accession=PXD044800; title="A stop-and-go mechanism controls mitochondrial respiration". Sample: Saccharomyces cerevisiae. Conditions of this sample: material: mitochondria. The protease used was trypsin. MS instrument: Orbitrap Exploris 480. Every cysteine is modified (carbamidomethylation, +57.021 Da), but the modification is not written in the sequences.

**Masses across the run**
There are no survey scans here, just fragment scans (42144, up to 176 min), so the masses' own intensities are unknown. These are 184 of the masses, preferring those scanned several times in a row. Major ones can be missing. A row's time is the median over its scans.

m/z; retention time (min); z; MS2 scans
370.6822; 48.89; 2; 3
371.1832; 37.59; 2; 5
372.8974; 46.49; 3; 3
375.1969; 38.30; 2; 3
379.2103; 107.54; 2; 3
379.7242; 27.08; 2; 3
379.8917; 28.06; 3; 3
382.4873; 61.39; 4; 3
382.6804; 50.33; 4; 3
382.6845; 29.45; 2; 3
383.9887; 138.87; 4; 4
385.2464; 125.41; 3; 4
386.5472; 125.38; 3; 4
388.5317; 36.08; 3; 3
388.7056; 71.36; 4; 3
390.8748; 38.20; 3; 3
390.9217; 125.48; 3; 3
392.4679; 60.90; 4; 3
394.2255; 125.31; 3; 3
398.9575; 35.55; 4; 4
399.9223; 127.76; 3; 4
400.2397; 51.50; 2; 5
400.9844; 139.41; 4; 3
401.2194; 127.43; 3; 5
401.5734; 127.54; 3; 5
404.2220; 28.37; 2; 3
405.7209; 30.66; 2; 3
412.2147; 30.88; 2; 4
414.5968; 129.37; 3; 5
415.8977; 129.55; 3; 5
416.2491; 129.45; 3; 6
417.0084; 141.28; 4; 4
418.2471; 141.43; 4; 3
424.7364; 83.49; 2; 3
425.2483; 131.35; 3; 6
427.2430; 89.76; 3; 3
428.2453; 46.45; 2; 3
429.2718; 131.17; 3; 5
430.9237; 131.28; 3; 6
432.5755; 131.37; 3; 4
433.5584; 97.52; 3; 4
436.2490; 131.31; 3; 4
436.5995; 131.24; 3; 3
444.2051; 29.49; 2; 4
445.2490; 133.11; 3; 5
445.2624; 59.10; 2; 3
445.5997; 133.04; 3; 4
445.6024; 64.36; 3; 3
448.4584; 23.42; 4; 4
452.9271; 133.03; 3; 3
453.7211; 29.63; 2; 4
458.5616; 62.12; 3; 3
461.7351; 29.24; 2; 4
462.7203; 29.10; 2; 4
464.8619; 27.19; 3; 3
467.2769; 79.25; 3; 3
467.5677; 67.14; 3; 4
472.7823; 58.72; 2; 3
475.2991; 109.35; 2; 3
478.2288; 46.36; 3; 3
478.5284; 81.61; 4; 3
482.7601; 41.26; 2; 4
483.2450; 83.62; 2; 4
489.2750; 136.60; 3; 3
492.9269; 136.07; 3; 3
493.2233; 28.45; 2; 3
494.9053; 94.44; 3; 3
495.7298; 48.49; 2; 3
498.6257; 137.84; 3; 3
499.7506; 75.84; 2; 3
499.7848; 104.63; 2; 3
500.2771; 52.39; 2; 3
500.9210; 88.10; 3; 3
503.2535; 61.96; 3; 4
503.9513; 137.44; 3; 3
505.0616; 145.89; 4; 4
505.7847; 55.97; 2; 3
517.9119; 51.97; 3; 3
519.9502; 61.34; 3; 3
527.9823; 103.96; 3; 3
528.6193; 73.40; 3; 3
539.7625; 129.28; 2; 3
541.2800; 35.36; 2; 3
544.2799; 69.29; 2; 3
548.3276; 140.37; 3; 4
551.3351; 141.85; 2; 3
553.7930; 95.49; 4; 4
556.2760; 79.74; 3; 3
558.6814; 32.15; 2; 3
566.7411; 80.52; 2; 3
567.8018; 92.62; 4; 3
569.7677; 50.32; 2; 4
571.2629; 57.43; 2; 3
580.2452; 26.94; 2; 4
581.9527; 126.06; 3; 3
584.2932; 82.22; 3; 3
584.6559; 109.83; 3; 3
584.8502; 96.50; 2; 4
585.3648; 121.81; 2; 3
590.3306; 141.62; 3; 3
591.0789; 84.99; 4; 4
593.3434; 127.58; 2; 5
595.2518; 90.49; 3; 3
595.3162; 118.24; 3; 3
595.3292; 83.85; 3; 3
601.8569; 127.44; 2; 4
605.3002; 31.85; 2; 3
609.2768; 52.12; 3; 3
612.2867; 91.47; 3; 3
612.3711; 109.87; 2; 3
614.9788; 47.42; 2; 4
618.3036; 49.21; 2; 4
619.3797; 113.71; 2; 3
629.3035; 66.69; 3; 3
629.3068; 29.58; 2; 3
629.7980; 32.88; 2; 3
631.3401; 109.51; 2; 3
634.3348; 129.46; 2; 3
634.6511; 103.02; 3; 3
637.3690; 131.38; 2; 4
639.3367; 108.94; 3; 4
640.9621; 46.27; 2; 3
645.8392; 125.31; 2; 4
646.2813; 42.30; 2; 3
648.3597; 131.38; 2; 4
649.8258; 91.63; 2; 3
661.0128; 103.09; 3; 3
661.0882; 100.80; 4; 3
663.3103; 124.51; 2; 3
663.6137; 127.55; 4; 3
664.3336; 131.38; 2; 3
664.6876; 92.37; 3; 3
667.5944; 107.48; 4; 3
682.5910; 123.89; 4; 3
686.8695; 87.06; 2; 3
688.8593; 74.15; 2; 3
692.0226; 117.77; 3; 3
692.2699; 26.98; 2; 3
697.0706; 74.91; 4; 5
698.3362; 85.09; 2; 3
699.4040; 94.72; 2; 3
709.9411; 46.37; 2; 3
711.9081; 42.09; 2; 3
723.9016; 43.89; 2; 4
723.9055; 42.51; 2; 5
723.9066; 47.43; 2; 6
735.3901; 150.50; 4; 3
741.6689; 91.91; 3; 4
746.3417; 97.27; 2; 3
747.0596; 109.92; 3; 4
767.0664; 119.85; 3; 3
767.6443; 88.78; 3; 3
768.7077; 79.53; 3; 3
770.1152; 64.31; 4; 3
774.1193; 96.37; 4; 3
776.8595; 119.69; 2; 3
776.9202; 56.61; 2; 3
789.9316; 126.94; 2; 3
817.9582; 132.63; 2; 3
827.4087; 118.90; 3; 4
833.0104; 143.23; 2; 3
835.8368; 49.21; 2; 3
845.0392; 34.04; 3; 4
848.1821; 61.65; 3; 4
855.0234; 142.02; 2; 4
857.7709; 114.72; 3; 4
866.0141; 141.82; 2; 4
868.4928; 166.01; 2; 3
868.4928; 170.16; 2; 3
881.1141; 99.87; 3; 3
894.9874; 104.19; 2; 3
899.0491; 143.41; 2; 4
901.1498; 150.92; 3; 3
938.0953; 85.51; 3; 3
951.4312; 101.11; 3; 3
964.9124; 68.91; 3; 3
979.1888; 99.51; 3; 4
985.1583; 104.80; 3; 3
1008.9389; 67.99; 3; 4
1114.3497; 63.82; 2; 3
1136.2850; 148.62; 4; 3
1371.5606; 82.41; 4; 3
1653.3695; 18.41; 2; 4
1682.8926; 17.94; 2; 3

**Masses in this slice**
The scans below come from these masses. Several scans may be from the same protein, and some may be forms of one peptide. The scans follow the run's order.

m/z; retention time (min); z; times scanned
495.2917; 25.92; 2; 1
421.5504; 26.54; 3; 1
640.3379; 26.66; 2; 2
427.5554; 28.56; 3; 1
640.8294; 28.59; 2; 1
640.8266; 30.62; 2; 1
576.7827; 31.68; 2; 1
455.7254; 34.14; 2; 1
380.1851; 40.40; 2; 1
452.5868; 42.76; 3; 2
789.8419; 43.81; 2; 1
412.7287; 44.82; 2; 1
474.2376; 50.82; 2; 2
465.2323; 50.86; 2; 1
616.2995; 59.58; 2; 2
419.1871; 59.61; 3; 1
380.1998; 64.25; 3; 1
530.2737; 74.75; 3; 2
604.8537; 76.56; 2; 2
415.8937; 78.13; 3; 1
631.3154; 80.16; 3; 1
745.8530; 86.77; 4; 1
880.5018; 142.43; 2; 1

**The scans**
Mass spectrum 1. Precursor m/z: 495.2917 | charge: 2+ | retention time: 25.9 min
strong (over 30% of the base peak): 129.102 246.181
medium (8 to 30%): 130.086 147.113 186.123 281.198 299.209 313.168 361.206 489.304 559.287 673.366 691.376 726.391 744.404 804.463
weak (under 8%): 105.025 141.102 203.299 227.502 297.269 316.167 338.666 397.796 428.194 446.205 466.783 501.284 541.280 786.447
Peak identities:
  129.102 y1-18
  130.086 y1-17
  147.113 y1
  186.123 b2
  281.198 b3-18
  299.209 b3
  446.205 int. SNFP
  673.366 y6-18
  691.376 y6
  786.447 y7-18
  804.463 y7
Peptide: KGIVSNFPK (medium); or GKIVSNFPK (very low)
From: Exoribonuclease II, mitochondrial (DSS1, P39112), if the peptide is right

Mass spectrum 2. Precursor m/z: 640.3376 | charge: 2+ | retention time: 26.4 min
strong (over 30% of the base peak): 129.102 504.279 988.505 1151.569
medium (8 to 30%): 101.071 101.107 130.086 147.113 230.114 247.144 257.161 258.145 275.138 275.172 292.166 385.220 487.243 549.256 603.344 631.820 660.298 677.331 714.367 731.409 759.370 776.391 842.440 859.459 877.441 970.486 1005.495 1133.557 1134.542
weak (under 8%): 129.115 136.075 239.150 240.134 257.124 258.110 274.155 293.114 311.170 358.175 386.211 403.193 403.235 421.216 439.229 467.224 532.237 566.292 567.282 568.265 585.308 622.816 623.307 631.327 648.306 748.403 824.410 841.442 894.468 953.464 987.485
Peak identities:
  101.071 immonium Q
  101.107 a1
  129.102 y1-18
  130.086 y1-17
  136.075 immonium Y
  147.113 y1
  230.114 int. TQ
  257.124 int. QQ
  257.161 y2-18
  258.110 int. EQ
  258.145 y2-17
  274.155 b2-18
  275.138 b2-17
  275.172 y2
  292.166 b2
  293.114 int. YE
  385.220 y3-18
  386.211 y3-17
  403.193 b3-18
  403.235 y3
  421.216 b3
  439.229 b7^2+
  487.243 y4-17
  504.279 y4
  532.237 b4-17
  549.256 b4
  567.282 b9^2+
  603.344 y5
  631.327 prec-18^2+
  631.820 prec-17^2+
  660.298 b5-17
  677.331 b5
  714.367 y6-17
  731.409 y6
  748.403 a6
  759.370 b6-17
  776.391 b6
  841.442 y7-18
  842.440 y7-17
  859.459 y7
  877.441 b7
  970.486 y8-18
  987.485 b8-18
  988.505 y8
  1005.495 b8
  1133.557 b9
  1134.542 y9-17
  1151.569 y9
Peptide: KYEQQVTQQK (high)
From: Cytochrome c oxidase assembly protein COX14 (COX14, P39103)

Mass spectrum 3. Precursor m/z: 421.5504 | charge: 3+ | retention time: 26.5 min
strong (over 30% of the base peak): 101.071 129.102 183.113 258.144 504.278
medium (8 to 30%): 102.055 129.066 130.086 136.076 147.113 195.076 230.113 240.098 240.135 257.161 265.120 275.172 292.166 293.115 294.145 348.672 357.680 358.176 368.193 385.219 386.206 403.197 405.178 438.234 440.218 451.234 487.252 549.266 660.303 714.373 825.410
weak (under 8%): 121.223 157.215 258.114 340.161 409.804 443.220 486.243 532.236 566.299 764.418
Peak identities: no assignments
Peptide: not identified

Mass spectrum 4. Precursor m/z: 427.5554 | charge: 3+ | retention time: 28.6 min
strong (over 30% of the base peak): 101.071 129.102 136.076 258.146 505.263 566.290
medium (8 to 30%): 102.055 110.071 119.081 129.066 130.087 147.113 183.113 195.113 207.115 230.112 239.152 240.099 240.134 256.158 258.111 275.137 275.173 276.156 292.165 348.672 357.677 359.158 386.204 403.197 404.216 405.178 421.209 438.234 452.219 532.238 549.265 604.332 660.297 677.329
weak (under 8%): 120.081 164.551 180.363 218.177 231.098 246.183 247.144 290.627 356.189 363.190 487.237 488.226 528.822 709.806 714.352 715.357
Relative to scan 2, this peptide measures about 0.98 Da heavier. Shared peaks include that scan's b2, b3, b4, b5, y1 and y2. Moved by the same mass: scan 2's y3 to 404.216, y4 to 505.263, y5 to 604.332.
Peak identities:
  101.071 immonium Q
  102.055 immonium E
  129.102 y1-18
  130.087 y1-17
  136.076 immonium Y
  147.113 y1
  230.112 int. EQ-28
  231.098 int. TQ[Deamidated]
  240.099 int. EQ-18
  258.111 int. EQ
  258.146 y2-17
  275.137 b4^2+
  275.173 y2
  292.165 b2
  359.158 int. TQ[Deamidated]Q
  386.204 y3-18
  403.197 b3-18
  404.216 y3
  421.209 b3
  505.263 y4
  532.238 b4-17
  549.265 b4
  604.332 y5
  660.297 b5-17
  677.329 b5
  715.357 y6-17
Peptide: KYEQQVTQ[Deamidated]QK (medium); or KYEQQVTQQ[Deamidated]K (very low)
From: Cytochrome c oxidase assembly protein COX14 (COX14, P39103)

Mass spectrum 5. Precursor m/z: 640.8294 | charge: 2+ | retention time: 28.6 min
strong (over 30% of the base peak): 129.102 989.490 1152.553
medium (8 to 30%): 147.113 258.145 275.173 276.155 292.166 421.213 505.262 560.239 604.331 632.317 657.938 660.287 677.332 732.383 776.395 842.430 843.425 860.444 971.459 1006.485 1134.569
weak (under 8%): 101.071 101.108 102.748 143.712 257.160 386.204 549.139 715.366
Relative to scan 2, this peptide measures about 0.98 Da heavier. Recurring here: scan 2's b2, b3, b5, b6, y1 and y2. Shifted by that mass: that scan's b8 to 1006.485, y4 to 505.262, y5 to 604.331, y6 to 732.383, y7 to 860.444.
Peak identities:
  101.071 immonium Q
  101.108 a1
  129.102 y1-18
  147.113 y1
  257.160 y2-18
  258.145 y2-17
  275.173 y2
  292.166 b2
  386.204 y3-18
  421.213 b3
  505.262 y4
  604.331 y5
  632.317 prec-17^2+
  677.332 b5
  715.366 y6-17
  732.383 y6
  776.395 b6
  842.430 y7-18
  843.425 y7-17
  860.444 y7
  989.490 y8
  1006.485 b8
  1152.553 y9
Peptide: KYEQQVTQ[Deamidated]QK (fairly high)
From: Cytochrome c oxidase assembly protein COX14 (COX14, P39103)

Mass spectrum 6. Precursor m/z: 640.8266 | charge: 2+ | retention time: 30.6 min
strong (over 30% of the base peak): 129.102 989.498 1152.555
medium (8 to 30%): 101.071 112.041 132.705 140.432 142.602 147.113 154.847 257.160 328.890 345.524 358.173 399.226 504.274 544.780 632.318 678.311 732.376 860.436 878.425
Same precursor as scan 5, but 2 min later. A modification may sit on another residue here, which would move the fragments between the two sites. Recurring here: scan 5's y1, y6, y7, y8 and y9.
Peak identities:
  101.071 immonium Q
  129.102 y1-18
  147.113 y1
  257.160 y2-18
  358.173 int. TQQ
  504.274 y4
  632.318 prec-17^2+
  678.311 b5
  732.376 y6
  860.436 y7
  878.425 b7
  989.498 y8
  1152.555 y9
Peptide: KYEQQ[Deamidated]VTQQK (low); or KYEQ[Deamidated]QVTQQK (low)
From: Cytochrome c oxidase assembly protein COX14 (COX14, P39103)

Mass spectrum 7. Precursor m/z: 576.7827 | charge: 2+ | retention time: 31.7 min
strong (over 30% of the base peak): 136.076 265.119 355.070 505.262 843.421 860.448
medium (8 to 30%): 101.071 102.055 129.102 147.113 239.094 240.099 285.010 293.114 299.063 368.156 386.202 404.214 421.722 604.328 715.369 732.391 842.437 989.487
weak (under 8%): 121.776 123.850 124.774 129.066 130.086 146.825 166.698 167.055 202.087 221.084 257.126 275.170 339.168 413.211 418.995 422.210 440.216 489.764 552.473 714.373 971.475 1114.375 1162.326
Against scan 5, this peptide measures about 128.09 Da lighter. The peaks in common include that scan's y1, y2, y4, y5, y6, y7 and y8. Shifted by that mass: scan 5's b3 to 293.114 (b2 here).
Peak identities:
  101.071 immonium Q
  102.055 immonium E
  129.102 y1-18
  130.086 y1-17
  136.076 immonium Y
  147.113 y1
  257.126 int. QQ
  265.119 a2
  275.170 y2
  293.114 b2
  386.202 y3-18
  404.214 y3
  421.722 y7-18^2+
  422.210 y7-17^2+
  505.262 y4
  604.328 y5
  714.373 y6-18
  715.369 y6-17
  732.391 y6
  842.437 y7-18
  843.421 y7-17
  860.448 y7
  971.475 y8-18
  989.487 y8
Peptide: YEQQVTQ[Deamidated]QK (fairly high); or YEQQVTQQ[Deamidated]K (very low)
From: Cytochrome c oxidase assembly protein COX14 (COX14, P39103)

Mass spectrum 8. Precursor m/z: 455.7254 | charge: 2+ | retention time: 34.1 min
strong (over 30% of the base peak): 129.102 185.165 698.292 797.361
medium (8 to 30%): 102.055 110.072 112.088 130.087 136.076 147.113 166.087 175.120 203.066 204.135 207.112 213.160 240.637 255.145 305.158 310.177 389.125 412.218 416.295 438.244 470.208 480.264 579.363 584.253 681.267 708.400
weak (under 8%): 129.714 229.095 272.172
Peak identities:
  129.102 y1-18
  130.087 y1-17
  136.076 immonium Y
  147.113 y1
  185.165 a2
  213.160 b2
  229.095 int. NN
  310.177 y2
  389.125 int. NNC
  470.208 y3
  584.253 y4
  681.267 y5-17
  698.292 y5
  797.361 y6
Peptide: LVNNCYK (high)
From: Mitochondrial import inner membrane translocase subunit TIM10 (TIM10, P87108)

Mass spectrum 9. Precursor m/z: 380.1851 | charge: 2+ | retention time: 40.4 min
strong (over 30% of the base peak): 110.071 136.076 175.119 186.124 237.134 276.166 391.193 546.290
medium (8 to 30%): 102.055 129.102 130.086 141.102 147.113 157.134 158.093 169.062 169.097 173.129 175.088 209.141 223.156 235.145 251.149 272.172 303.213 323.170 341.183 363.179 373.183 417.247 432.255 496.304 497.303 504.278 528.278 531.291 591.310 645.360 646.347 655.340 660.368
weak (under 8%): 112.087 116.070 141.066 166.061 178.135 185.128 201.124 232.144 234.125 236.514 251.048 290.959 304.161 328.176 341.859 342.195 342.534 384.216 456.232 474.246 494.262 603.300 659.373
Peak identities:
  112.087 immonium R-17
  141.066 a2
  158.093 y1-17
  169.062 b2
  175.119 y1
  276.166 y2
  373.183 y3-18
  391.193 y3
  504.278 y4
  591.310 y5
Peptide: [Gln->pyro-Glu]-QGSLDTR (high)
From: ADP,ATP carrier protein 1 (AAC1, P04710)

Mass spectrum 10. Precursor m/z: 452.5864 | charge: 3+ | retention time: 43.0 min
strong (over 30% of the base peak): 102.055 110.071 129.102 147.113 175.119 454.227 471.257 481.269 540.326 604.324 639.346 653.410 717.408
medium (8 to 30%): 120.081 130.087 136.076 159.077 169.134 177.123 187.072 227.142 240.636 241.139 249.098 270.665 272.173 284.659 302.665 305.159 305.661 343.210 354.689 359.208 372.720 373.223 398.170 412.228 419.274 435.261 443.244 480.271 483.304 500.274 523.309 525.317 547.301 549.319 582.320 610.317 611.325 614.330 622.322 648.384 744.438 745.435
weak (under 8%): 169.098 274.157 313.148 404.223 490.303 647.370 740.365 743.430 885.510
Peak identities:
  129.102 y1-18
  130.087 y1-17
  147.113 y1
  270.665 y5-64^2+
  274.157 y4^2+
  284.659 b5^2+
  302.665 y5^2+
  359.208 y6^2+
  398.170 int. DNPA
  454.227 b4-17
  471.257 b4
  483.304 y4-64
  500.274 y9^2+
  540.326 y5-64
  547.301 y4
  604.324 y5
  614.330 y11^2+
  622.322 b6-17
  639.346 b6
  653.410 y6-64
  717.408 y6
Peptide: KLDNPAIGPM[Oxidation]RK (high)
From: Heme A synthase COX15 (COX15, P40086)

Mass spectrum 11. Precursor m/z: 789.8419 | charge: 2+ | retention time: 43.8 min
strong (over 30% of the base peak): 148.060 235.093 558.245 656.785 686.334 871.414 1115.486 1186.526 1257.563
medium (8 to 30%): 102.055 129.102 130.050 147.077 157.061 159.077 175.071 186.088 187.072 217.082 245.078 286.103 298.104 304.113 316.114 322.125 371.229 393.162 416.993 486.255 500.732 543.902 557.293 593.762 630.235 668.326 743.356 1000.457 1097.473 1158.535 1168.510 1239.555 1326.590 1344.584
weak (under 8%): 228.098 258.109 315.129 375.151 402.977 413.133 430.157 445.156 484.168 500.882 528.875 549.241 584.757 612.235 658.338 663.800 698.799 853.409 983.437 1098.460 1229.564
Peak identities: no assignments
Peptide: unknown

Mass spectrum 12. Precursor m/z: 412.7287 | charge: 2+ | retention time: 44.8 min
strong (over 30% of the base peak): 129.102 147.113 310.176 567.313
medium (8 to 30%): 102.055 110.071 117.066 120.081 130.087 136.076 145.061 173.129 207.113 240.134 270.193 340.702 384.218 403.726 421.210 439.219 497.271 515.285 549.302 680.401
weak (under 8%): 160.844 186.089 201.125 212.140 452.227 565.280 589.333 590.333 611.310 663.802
Peak identities:
  102.055 immonium E
  117.066 a2
  129.102 y1-18
  130.087 y1-17
  136.076 immonium Y
  145.061 b2
  147.113 y1
  173.129 int. SL-28
  201.125 int. SL
  240.134 b3-18
  310.176 y2
  340.702 y5^2+
  384.218 y6^2+
  403.726 prec-18^2+
  421.210 y3-18
  439.219 y3
  497.271 b5-18
  515.285 b5
  549.302 y4-18
  567.313 y4
  680.401 y5
Peptide: GSLKEYK (high)
From: Presequence translocated-associated motor subunit PAM17, mitochondrial (PAM17, P36147)

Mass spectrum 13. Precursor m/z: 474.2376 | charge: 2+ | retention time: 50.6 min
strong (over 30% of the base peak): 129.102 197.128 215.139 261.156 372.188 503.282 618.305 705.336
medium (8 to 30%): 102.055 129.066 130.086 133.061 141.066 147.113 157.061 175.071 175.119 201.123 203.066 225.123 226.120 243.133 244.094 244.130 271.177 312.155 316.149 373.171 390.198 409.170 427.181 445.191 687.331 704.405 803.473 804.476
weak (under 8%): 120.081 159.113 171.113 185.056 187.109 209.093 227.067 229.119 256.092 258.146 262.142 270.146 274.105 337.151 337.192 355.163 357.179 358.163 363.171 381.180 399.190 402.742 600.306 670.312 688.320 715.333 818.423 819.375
Peak identities:
  102.055 a1
  129.102 y1-18
  130.086 y1-17
  147.113 y1
  175.071 int. SD-28
  185.056 int. SD-18
  201.123 int. LS
  203.066 int. SD
  215.139 a2
  225.123 b2-18
  229.119 int. DL
  243.133 b2
  244.094 int. EN
  244.130 y2-17
  261.156 y2
  312.155 b3-18
  316.149 int. LSD
  357.179 int. LEN
  358.163 int. DLE
  372.188 y3-18
  373.171 y3-17
  390.198 y3
  427.181 b4-18
  445.191 b4
  503.282 y4
  618.305 y5
  688.320 y6-17
  705.336 y6
  818.423 y7
Peptide: ELSDLENK (high)
From: Respiratory supercomplex factor 1, mitochondrial (RCF1, Q03713)

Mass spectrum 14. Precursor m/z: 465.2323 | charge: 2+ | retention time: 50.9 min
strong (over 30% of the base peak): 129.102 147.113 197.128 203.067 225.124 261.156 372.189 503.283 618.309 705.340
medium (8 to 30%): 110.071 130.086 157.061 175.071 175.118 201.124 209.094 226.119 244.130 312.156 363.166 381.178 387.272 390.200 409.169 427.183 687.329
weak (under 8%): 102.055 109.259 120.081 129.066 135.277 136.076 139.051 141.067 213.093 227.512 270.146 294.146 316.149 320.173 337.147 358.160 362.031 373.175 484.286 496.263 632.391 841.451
Against scan 13, the neutral mass is about 18.01 Da lighter. The peaks in common include that scan's y1, y2, y3, y4, y5 and y6. Moved by the same mass: that scan's b2 to 225.124, b4 to 427.183.
Peak identities:
  102.055 immonium E
  129.102 y1-18
  130.086 y1-17
  147.113 y1
  175.071 int. SD-28
  197.128 a2
  201.124 int. LS
  203.067 int. SD
  225.124 b2
  244.130 y2-17
  261.156 y2
  294.146 b3-18
  312.156 b3
  316.149 int. LSD
  358.160 int. DLE
  372.189 y3-18
  373.175 y3-17
  390.200 y3
  409.169 b4-18
  427.183 b4
  503.283 y4
  618.309 y5
  687.329 y6-18
  705.340 y6
Peptide: [Glu->pyro-Glu]-ELSDLENK (medium)
From: Respiratory supercomplex factor 1, mitochondrial (RCF1, Q03713), if the peptide is right

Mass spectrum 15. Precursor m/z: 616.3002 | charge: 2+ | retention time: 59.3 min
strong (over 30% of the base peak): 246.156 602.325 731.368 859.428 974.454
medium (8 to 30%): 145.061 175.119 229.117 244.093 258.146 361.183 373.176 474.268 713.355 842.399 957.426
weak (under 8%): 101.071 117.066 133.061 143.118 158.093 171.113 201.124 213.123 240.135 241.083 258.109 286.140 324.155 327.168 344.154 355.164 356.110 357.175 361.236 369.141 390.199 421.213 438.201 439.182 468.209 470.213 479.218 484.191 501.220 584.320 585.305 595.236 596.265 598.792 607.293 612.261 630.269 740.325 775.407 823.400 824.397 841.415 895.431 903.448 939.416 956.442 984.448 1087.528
Peak identities:
  101.071 immonium Q
  117.066 a2
  143.118 int. GL-28
  145.061 b2
  158.093 y1-17
  171.113 int. GL
  175.119 y1
  201.124 int. LD-28
  229.117 int. LD
  240.135 b3-18
  244.093 int. DQ
  246.156 y2
  258.109 int. QE
  258.146 b3
  286.140 int. GLD
  344.154 y3-17
  355.164 b4-18
  357.175 int. LDQ
  361.183 y3
  421.213 y7-18^2+
  474.268 y4
  479.218 y8-17^2+
  584.320 y5-18
  602.325 y5
  607.293 prec-18^2+
  612.261 b6-18
  630.269 b6
  713.355 y6-18
  731.368 y6
  740.325 b7-18
  841.415 y7-18
  842.399 y7-17
  859.428 y7
  956.442 y8-18
  957.426 y8-17
  974.454 y8
  1087.528 y9
Peptide: SGLDQEQLDAR (high)
From: Heme A synthase COX15 (COX15, P40086)

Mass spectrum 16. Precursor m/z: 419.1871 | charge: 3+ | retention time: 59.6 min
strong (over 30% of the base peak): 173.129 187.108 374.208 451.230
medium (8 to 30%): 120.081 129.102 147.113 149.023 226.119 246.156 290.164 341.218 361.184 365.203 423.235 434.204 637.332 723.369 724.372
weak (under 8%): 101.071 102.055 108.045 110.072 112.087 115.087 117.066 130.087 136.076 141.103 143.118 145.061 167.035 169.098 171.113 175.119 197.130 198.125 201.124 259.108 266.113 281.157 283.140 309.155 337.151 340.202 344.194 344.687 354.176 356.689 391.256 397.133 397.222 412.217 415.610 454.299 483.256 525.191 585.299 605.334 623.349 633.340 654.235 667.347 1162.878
Peak identities:
  101.071 immonium Q
  102.055 immonium E
  112.087 immonium R-17
  117.066 a2
  145.061 b2
  175.119 y1
  246.156 y2
  361.184 y3
  397.133 b4
  525.191 b5
  585.299 y5-17
  654.235 b6
Peptide: SGLDQEQLDAR plus an aluminium ion in place of three protons (+23.958 Da), site not determined (low)
From: Heme A synthase COX15 (COX15, P40086), if the peptide is right

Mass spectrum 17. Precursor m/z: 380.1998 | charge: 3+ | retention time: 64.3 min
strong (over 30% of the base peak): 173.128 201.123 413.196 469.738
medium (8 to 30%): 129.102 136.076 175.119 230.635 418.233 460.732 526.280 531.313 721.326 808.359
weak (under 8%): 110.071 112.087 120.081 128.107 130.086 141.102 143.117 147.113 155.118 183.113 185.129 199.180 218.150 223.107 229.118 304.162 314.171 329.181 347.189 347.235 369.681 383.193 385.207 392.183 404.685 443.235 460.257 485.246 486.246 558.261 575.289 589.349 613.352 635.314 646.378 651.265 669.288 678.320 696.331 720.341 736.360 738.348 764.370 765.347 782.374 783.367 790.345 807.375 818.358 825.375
Peak identities:
  112.087 immonium R-17
  136.076 immonium Y
  173.128 a2
  175.119 y1
  183.113 b2-18
  201.123 b2
  230.635 y3^2+
  304.162 y2
  369.681 y5^2+
  404.685 y6-17^2+
  413.196 y6^2+
  443.235 y3-17
  460.732 y7-18^2+
  469.738 y7^2+
  526.280 y8^2+
  558.261 y4-17
  575.289 y4
  720.341 y5-18
  721.326 y5-17
  738.348 y5
  807.375 y6-18
  808.359 y6-17
Peptide: SLLSYDRER (high)
From: ADP,ATP carrier protein 1 (AAC1, P04710)

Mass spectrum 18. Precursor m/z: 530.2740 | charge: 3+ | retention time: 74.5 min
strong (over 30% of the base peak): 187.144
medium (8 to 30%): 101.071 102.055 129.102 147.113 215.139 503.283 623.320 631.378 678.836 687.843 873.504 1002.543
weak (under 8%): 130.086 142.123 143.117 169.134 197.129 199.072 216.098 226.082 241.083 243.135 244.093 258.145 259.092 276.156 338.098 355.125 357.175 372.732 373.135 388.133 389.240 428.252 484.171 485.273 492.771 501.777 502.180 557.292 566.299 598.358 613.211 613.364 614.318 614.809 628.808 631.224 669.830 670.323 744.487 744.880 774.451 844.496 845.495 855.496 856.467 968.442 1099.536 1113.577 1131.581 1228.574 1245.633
Peak identities:
  102.055 immonium E
  129.102 y1-18
  130.086 y1-17
  147.113 y1
  187.144 a2
  197.129 b2-18
  215.139 b2
  216.098 int. EN-28
  226.082 int. EN-18
  241.083 int. EE-18
  243.135 int. LE
  244.093 int. EN
  258.145 y2-18
  259.092 int. EE
  276.156 y2
  355.125 int. ENE-18
  357.175 int. LEN
  372.732 y6^2+
  373.135 int. ENE
  388.133 int. EEE
  389.240 y3
  428.252 y7-18^2+
  485.273 y4-18
  492.771 y8-18^2+
  501.777 y8^2+
  502.180 int. ENEE
  503.283 y4
  557.292 y9-18^2+
  566.299 y9^2+
  613.364 y5-18
  614.318 y10-18^2+
  614.809 y10-17^2+
  623.320 y10^2+
  631.378 y5
  678.836 y11-18^2+
  687.843 y11^2+
  855.496 y7-18
  873.504 y7
  1002.543 y8
  1113.577 y9-18
  1131.581 y9
  1245.633 y10
Peptide: TLENEEEIKNLEK (high)
From: Respiratory supercomplex factor 1, mitochondrial (RCF1, Q03713)

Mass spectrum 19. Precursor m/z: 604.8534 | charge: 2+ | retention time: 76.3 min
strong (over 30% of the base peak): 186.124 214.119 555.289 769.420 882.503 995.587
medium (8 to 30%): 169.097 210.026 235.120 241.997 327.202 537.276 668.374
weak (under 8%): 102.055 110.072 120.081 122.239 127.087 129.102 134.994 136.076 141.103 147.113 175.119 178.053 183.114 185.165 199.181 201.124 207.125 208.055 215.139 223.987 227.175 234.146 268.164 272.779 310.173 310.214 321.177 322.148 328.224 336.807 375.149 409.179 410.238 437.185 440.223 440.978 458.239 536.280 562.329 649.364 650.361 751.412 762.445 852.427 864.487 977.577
Peak identities:
  110.072 immonium H
  129.102 y1-18
  147.113 y1
  186.124 a2
  199.181 int. II-28
  207.125 int. PH-28
  214.119 b2
  215.139 int. IT
  227.175 int. II
  234.146 y2
  235.120 int. PH
  310.173 b3-17
  310.214 int. IIT-18
  321.177 y3
  327.202 b3
  328.224 int. IIT
  440.223 y4-18
  458.239 y4
  537.276 y5-18
  555.289 y5
  650.361 y6-18
  668.374 y6
  751.412 y7-18
  769.420 y7
  864.487 y8-18
  882.503 y8
  977.577 y9-18
  995.587 y9
Peptide: NVIITLPHSSK (high)
From: Heme A synthase COX15 (COX15, P40086)

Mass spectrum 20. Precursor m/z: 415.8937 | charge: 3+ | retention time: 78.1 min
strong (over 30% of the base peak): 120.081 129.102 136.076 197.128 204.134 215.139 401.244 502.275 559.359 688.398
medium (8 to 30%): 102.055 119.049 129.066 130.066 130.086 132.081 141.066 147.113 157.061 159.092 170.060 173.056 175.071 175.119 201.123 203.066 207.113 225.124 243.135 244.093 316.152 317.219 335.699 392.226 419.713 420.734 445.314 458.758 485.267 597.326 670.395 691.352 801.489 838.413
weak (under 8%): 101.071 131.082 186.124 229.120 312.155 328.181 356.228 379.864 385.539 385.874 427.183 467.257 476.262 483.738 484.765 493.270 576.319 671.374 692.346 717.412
Against scan 13, this peptide measures about 298.20 Da heavier. The peaks in common include scan 13's b2 and y1. Moved by the same mass: that scan's y2 to 559.359 (y5 here), y3 to 688.398 (y6 here), y4 to 801.489 (y7 here).
Peak identities:
  102.055 a1
  129.102 y1-18
  130.086 y1-17
  147.113 y1
  186.124 y2-18
  204.134 y2
  215.139 a2
  225.124 b2-18
  243.135 b2
  312.155 b3-18
  316.152 int. LSD
  317.219 y3
  335.699 y6-18^2+
  356.228 int. NKL
  401.244 y7^2+
  427.183 b4-18
  445.314 y4
  458.758 y8^2+
  493.270 y9-18^2+
  502.275 y9^2+
  559.359 y5
  670.395 y6-18
  671.374 y6-17
  688.398 y6
  801.489 y7
Peptide: ELSDLENKLGK (high)
From: Respiratory supercomplex factor 1, mitochondrial (RCF1, Q03713)

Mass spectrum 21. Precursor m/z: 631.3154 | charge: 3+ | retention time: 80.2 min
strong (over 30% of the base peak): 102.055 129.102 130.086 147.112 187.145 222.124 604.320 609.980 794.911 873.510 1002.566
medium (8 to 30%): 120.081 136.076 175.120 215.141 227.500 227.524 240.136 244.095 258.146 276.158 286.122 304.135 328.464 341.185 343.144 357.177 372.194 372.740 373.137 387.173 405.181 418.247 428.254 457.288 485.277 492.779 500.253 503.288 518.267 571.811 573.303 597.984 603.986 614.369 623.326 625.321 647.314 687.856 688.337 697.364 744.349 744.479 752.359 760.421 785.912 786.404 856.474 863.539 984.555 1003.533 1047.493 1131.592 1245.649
Relative to scan 18, the neutral mass is about 303.12 Da heavier. Shared peaks include that scan's y2, y4, y6^2+, y7, y9, y10, y10^2+ and y11^2+. Shifted by that mass: scan 18's b2 to 518.267 (b4 here).
Peak identities:
  102.055 immonium E
  129.102 y1-18
  130.086 y1-17
  147.112 y1
  187.145 int. TL-28
  215.141 int. TL
  240.136 b2-64
  244.095 int. EN
  258.146 y2-18
  276.158 y2
  286.122 b2-18
  304.135 b2
  341.185 b3-64
  372.740 y6^2+
  373.137 int. ENE
  387.173 b3-18
  405.181 b3
  428.254 y7-18^2+
  485.277 y4-18
  492.779 y8-18^2+
  500.253 b4-18
  503.288 y4
  518.267 b4
  623.326 y10^2+
  625.321 prec-18^3+
  647.314 b5
  687.856 y11^2+
  744.479 y6
  752.359 b12^2+
  785.912 y13-18^2+
  786.404 y13-17^2+
  794.911 y13^2+
  856.474 y7-17
  873.510 y7
  984.555 y8-18
  1002.566 y8
  1131.592 y9
  1245.649 y10
Peptide: [Formyl]-M[Oxidation]KTLENEEEIKNLEK (fairly high)
From: Respiratory supercomplex factor 1, mitochondrial (RCF1, Q03713)

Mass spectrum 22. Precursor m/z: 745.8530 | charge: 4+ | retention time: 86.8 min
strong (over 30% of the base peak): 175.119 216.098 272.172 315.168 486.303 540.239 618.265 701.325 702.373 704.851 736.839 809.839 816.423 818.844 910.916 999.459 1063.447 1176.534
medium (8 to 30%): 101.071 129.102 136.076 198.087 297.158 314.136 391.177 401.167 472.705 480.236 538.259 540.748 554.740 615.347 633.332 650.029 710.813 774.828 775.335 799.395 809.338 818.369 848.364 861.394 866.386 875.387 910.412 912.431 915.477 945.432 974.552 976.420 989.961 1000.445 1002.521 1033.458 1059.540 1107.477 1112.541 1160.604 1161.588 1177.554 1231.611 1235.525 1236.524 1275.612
Peak identities:
  101.071 immonium Q
  136.076 immonium Y
  175.119 y1
  272.172 y2
  314.136 int. PSE
  391.177 b7^2+
  401.167 int. PSES
  472.705 b8^2+
  480.236 b4
  486.303 y4
  615.347 y5
  618.265 b10^2+
  702.373 y6
  774.828 b13^2+
  775.335 b13^2+ isotope
  799.395 y7-17
  809.338 b14-18^2+
  809.839 b14-17^2+
  816.423 y7
  866.386 b15-17^2+
  910.412 b16^2+
  910.916 b16^2+ isotope
  915.477 y8
  1002.521 y9
  1059.540 y10
  1107.477 b9
  1160.604 y11
  1231.611 y12
  1235.525 b10
  1236.524 b10 isotope
Peptide: HRDAPGM[Oxidation]YYQPSESIATGSVNSETIPR picked at isotope +1 (low); or HRDAPGM[Oxidation]YYQ[Deamidated]PSESIATGSVNSETIPR (very low)
From: Large ribosomal subunit protein mL58 (MRPL20, P22354), if the peptide is right

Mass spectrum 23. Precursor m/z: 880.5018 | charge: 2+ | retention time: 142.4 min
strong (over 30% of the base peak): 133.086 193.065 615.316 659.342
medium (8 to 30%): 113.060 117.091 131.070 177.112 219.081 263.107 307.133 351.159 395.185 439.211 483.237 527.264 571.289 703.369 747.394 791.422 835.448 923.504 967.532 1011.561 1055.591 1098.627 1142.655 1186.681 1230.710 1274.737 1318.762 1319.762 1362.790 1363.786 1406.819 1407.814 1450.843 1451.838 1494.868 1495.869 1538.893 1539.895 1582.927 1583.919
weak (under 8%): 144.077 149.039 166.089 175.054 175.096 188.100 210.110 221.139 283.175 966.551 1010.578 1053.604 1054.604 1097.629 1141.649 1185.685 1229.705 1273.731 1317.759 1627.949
Peak identities: no assignments
Peptide: none found

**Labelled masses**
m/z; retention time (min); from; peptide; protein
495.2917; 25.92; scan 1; KGIVSNFPK (uncertain); DSS1, if the peptide is right
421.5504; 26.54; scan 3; unassigned; -
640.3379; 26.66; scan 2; KYEQQVTQQK; COX14
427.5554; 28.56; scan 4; KYEQQVTQ[Deamidated]QK (site uncertain); COX14
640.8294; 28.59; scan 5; KYEQQVTQ[Deamidated]QK; COX14
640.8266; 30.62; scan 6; KYEQQ[Deamidated]VTQQK (site uncertain); COX14
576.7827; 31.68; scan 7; YEQQVTQ[Deamidated]QK (site uncertain); COX14
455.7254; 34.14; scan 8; LVNNCYK; TIM10
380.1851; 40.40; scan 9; [Gln->pyro-Glu]-QGSLDTR; AAC1
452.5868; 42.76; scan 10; KLDNPAIGPM[Oxidation]RK; COX15
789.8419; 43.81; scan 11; unassigned; -
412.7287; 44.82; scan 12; GSLKEYK; PAM17
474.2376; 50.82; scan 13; ELSDLENK; RCF1
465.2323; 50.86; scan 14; [Glu->pyro-Glu]-ELSDLENK (uncertain); RCF1, if the peptide is right
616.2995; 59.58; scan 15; SGLDQEQLDAR; COX15
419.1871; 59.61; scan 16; SGLDQEQLDAR with an aluminium ion in place of three protons (+23.958 Da) (unlocalised) (only a guess); COX15, if the peptide is right
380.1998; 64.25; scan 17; SLLSYDRER; AAC1
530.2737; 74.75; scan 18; TLENEEEIKNLEK; RCF1
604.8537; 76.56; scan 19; NVIITLPHSSK; COX15
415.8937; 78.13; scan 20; ELSDLENKLGK; RCF1
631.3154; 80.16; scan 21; [Formyl]-M[Oxidation]KTLENEEEIKNLEK; RCF1
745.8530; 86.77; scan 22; HRDAPGM[Oxidation]YYQPSESIATGSVNSETIPR picked at isotope +1 (uncertain); MRPL20, if the peptide is right
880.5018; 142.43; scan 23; unassigned; -

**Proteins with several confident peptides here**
- Scans 2, 4, 5, 6 and 7: 2 peptides of Cytochrome c oxidase assembly protein COX14 (COX14, P39103). These scans cover residues 43-52 of its 70 residues.
- Scans 9 and 17: 2 peptides of ADP,ATP carrier protein 1 (AAC1, P04710). These scans cover residues 50-56 and 103-111 of its 309 residues.
- Scans 10, 15 and 19: 3 peptides of Heme A synthase COX15 (COX15, P40086). These scans cover residues 221-231, 282-293 and 458-468 of its 486 residues. Scan 16 may belong here too.
- Scans 13, 18, 20 and 21: 4 peptides of Respiratory supercomplex factor 1, mitochondrial (RCF1, Q03713). These scans cover residues 133-158 of its 159 residues. Scan 14 may belong here too.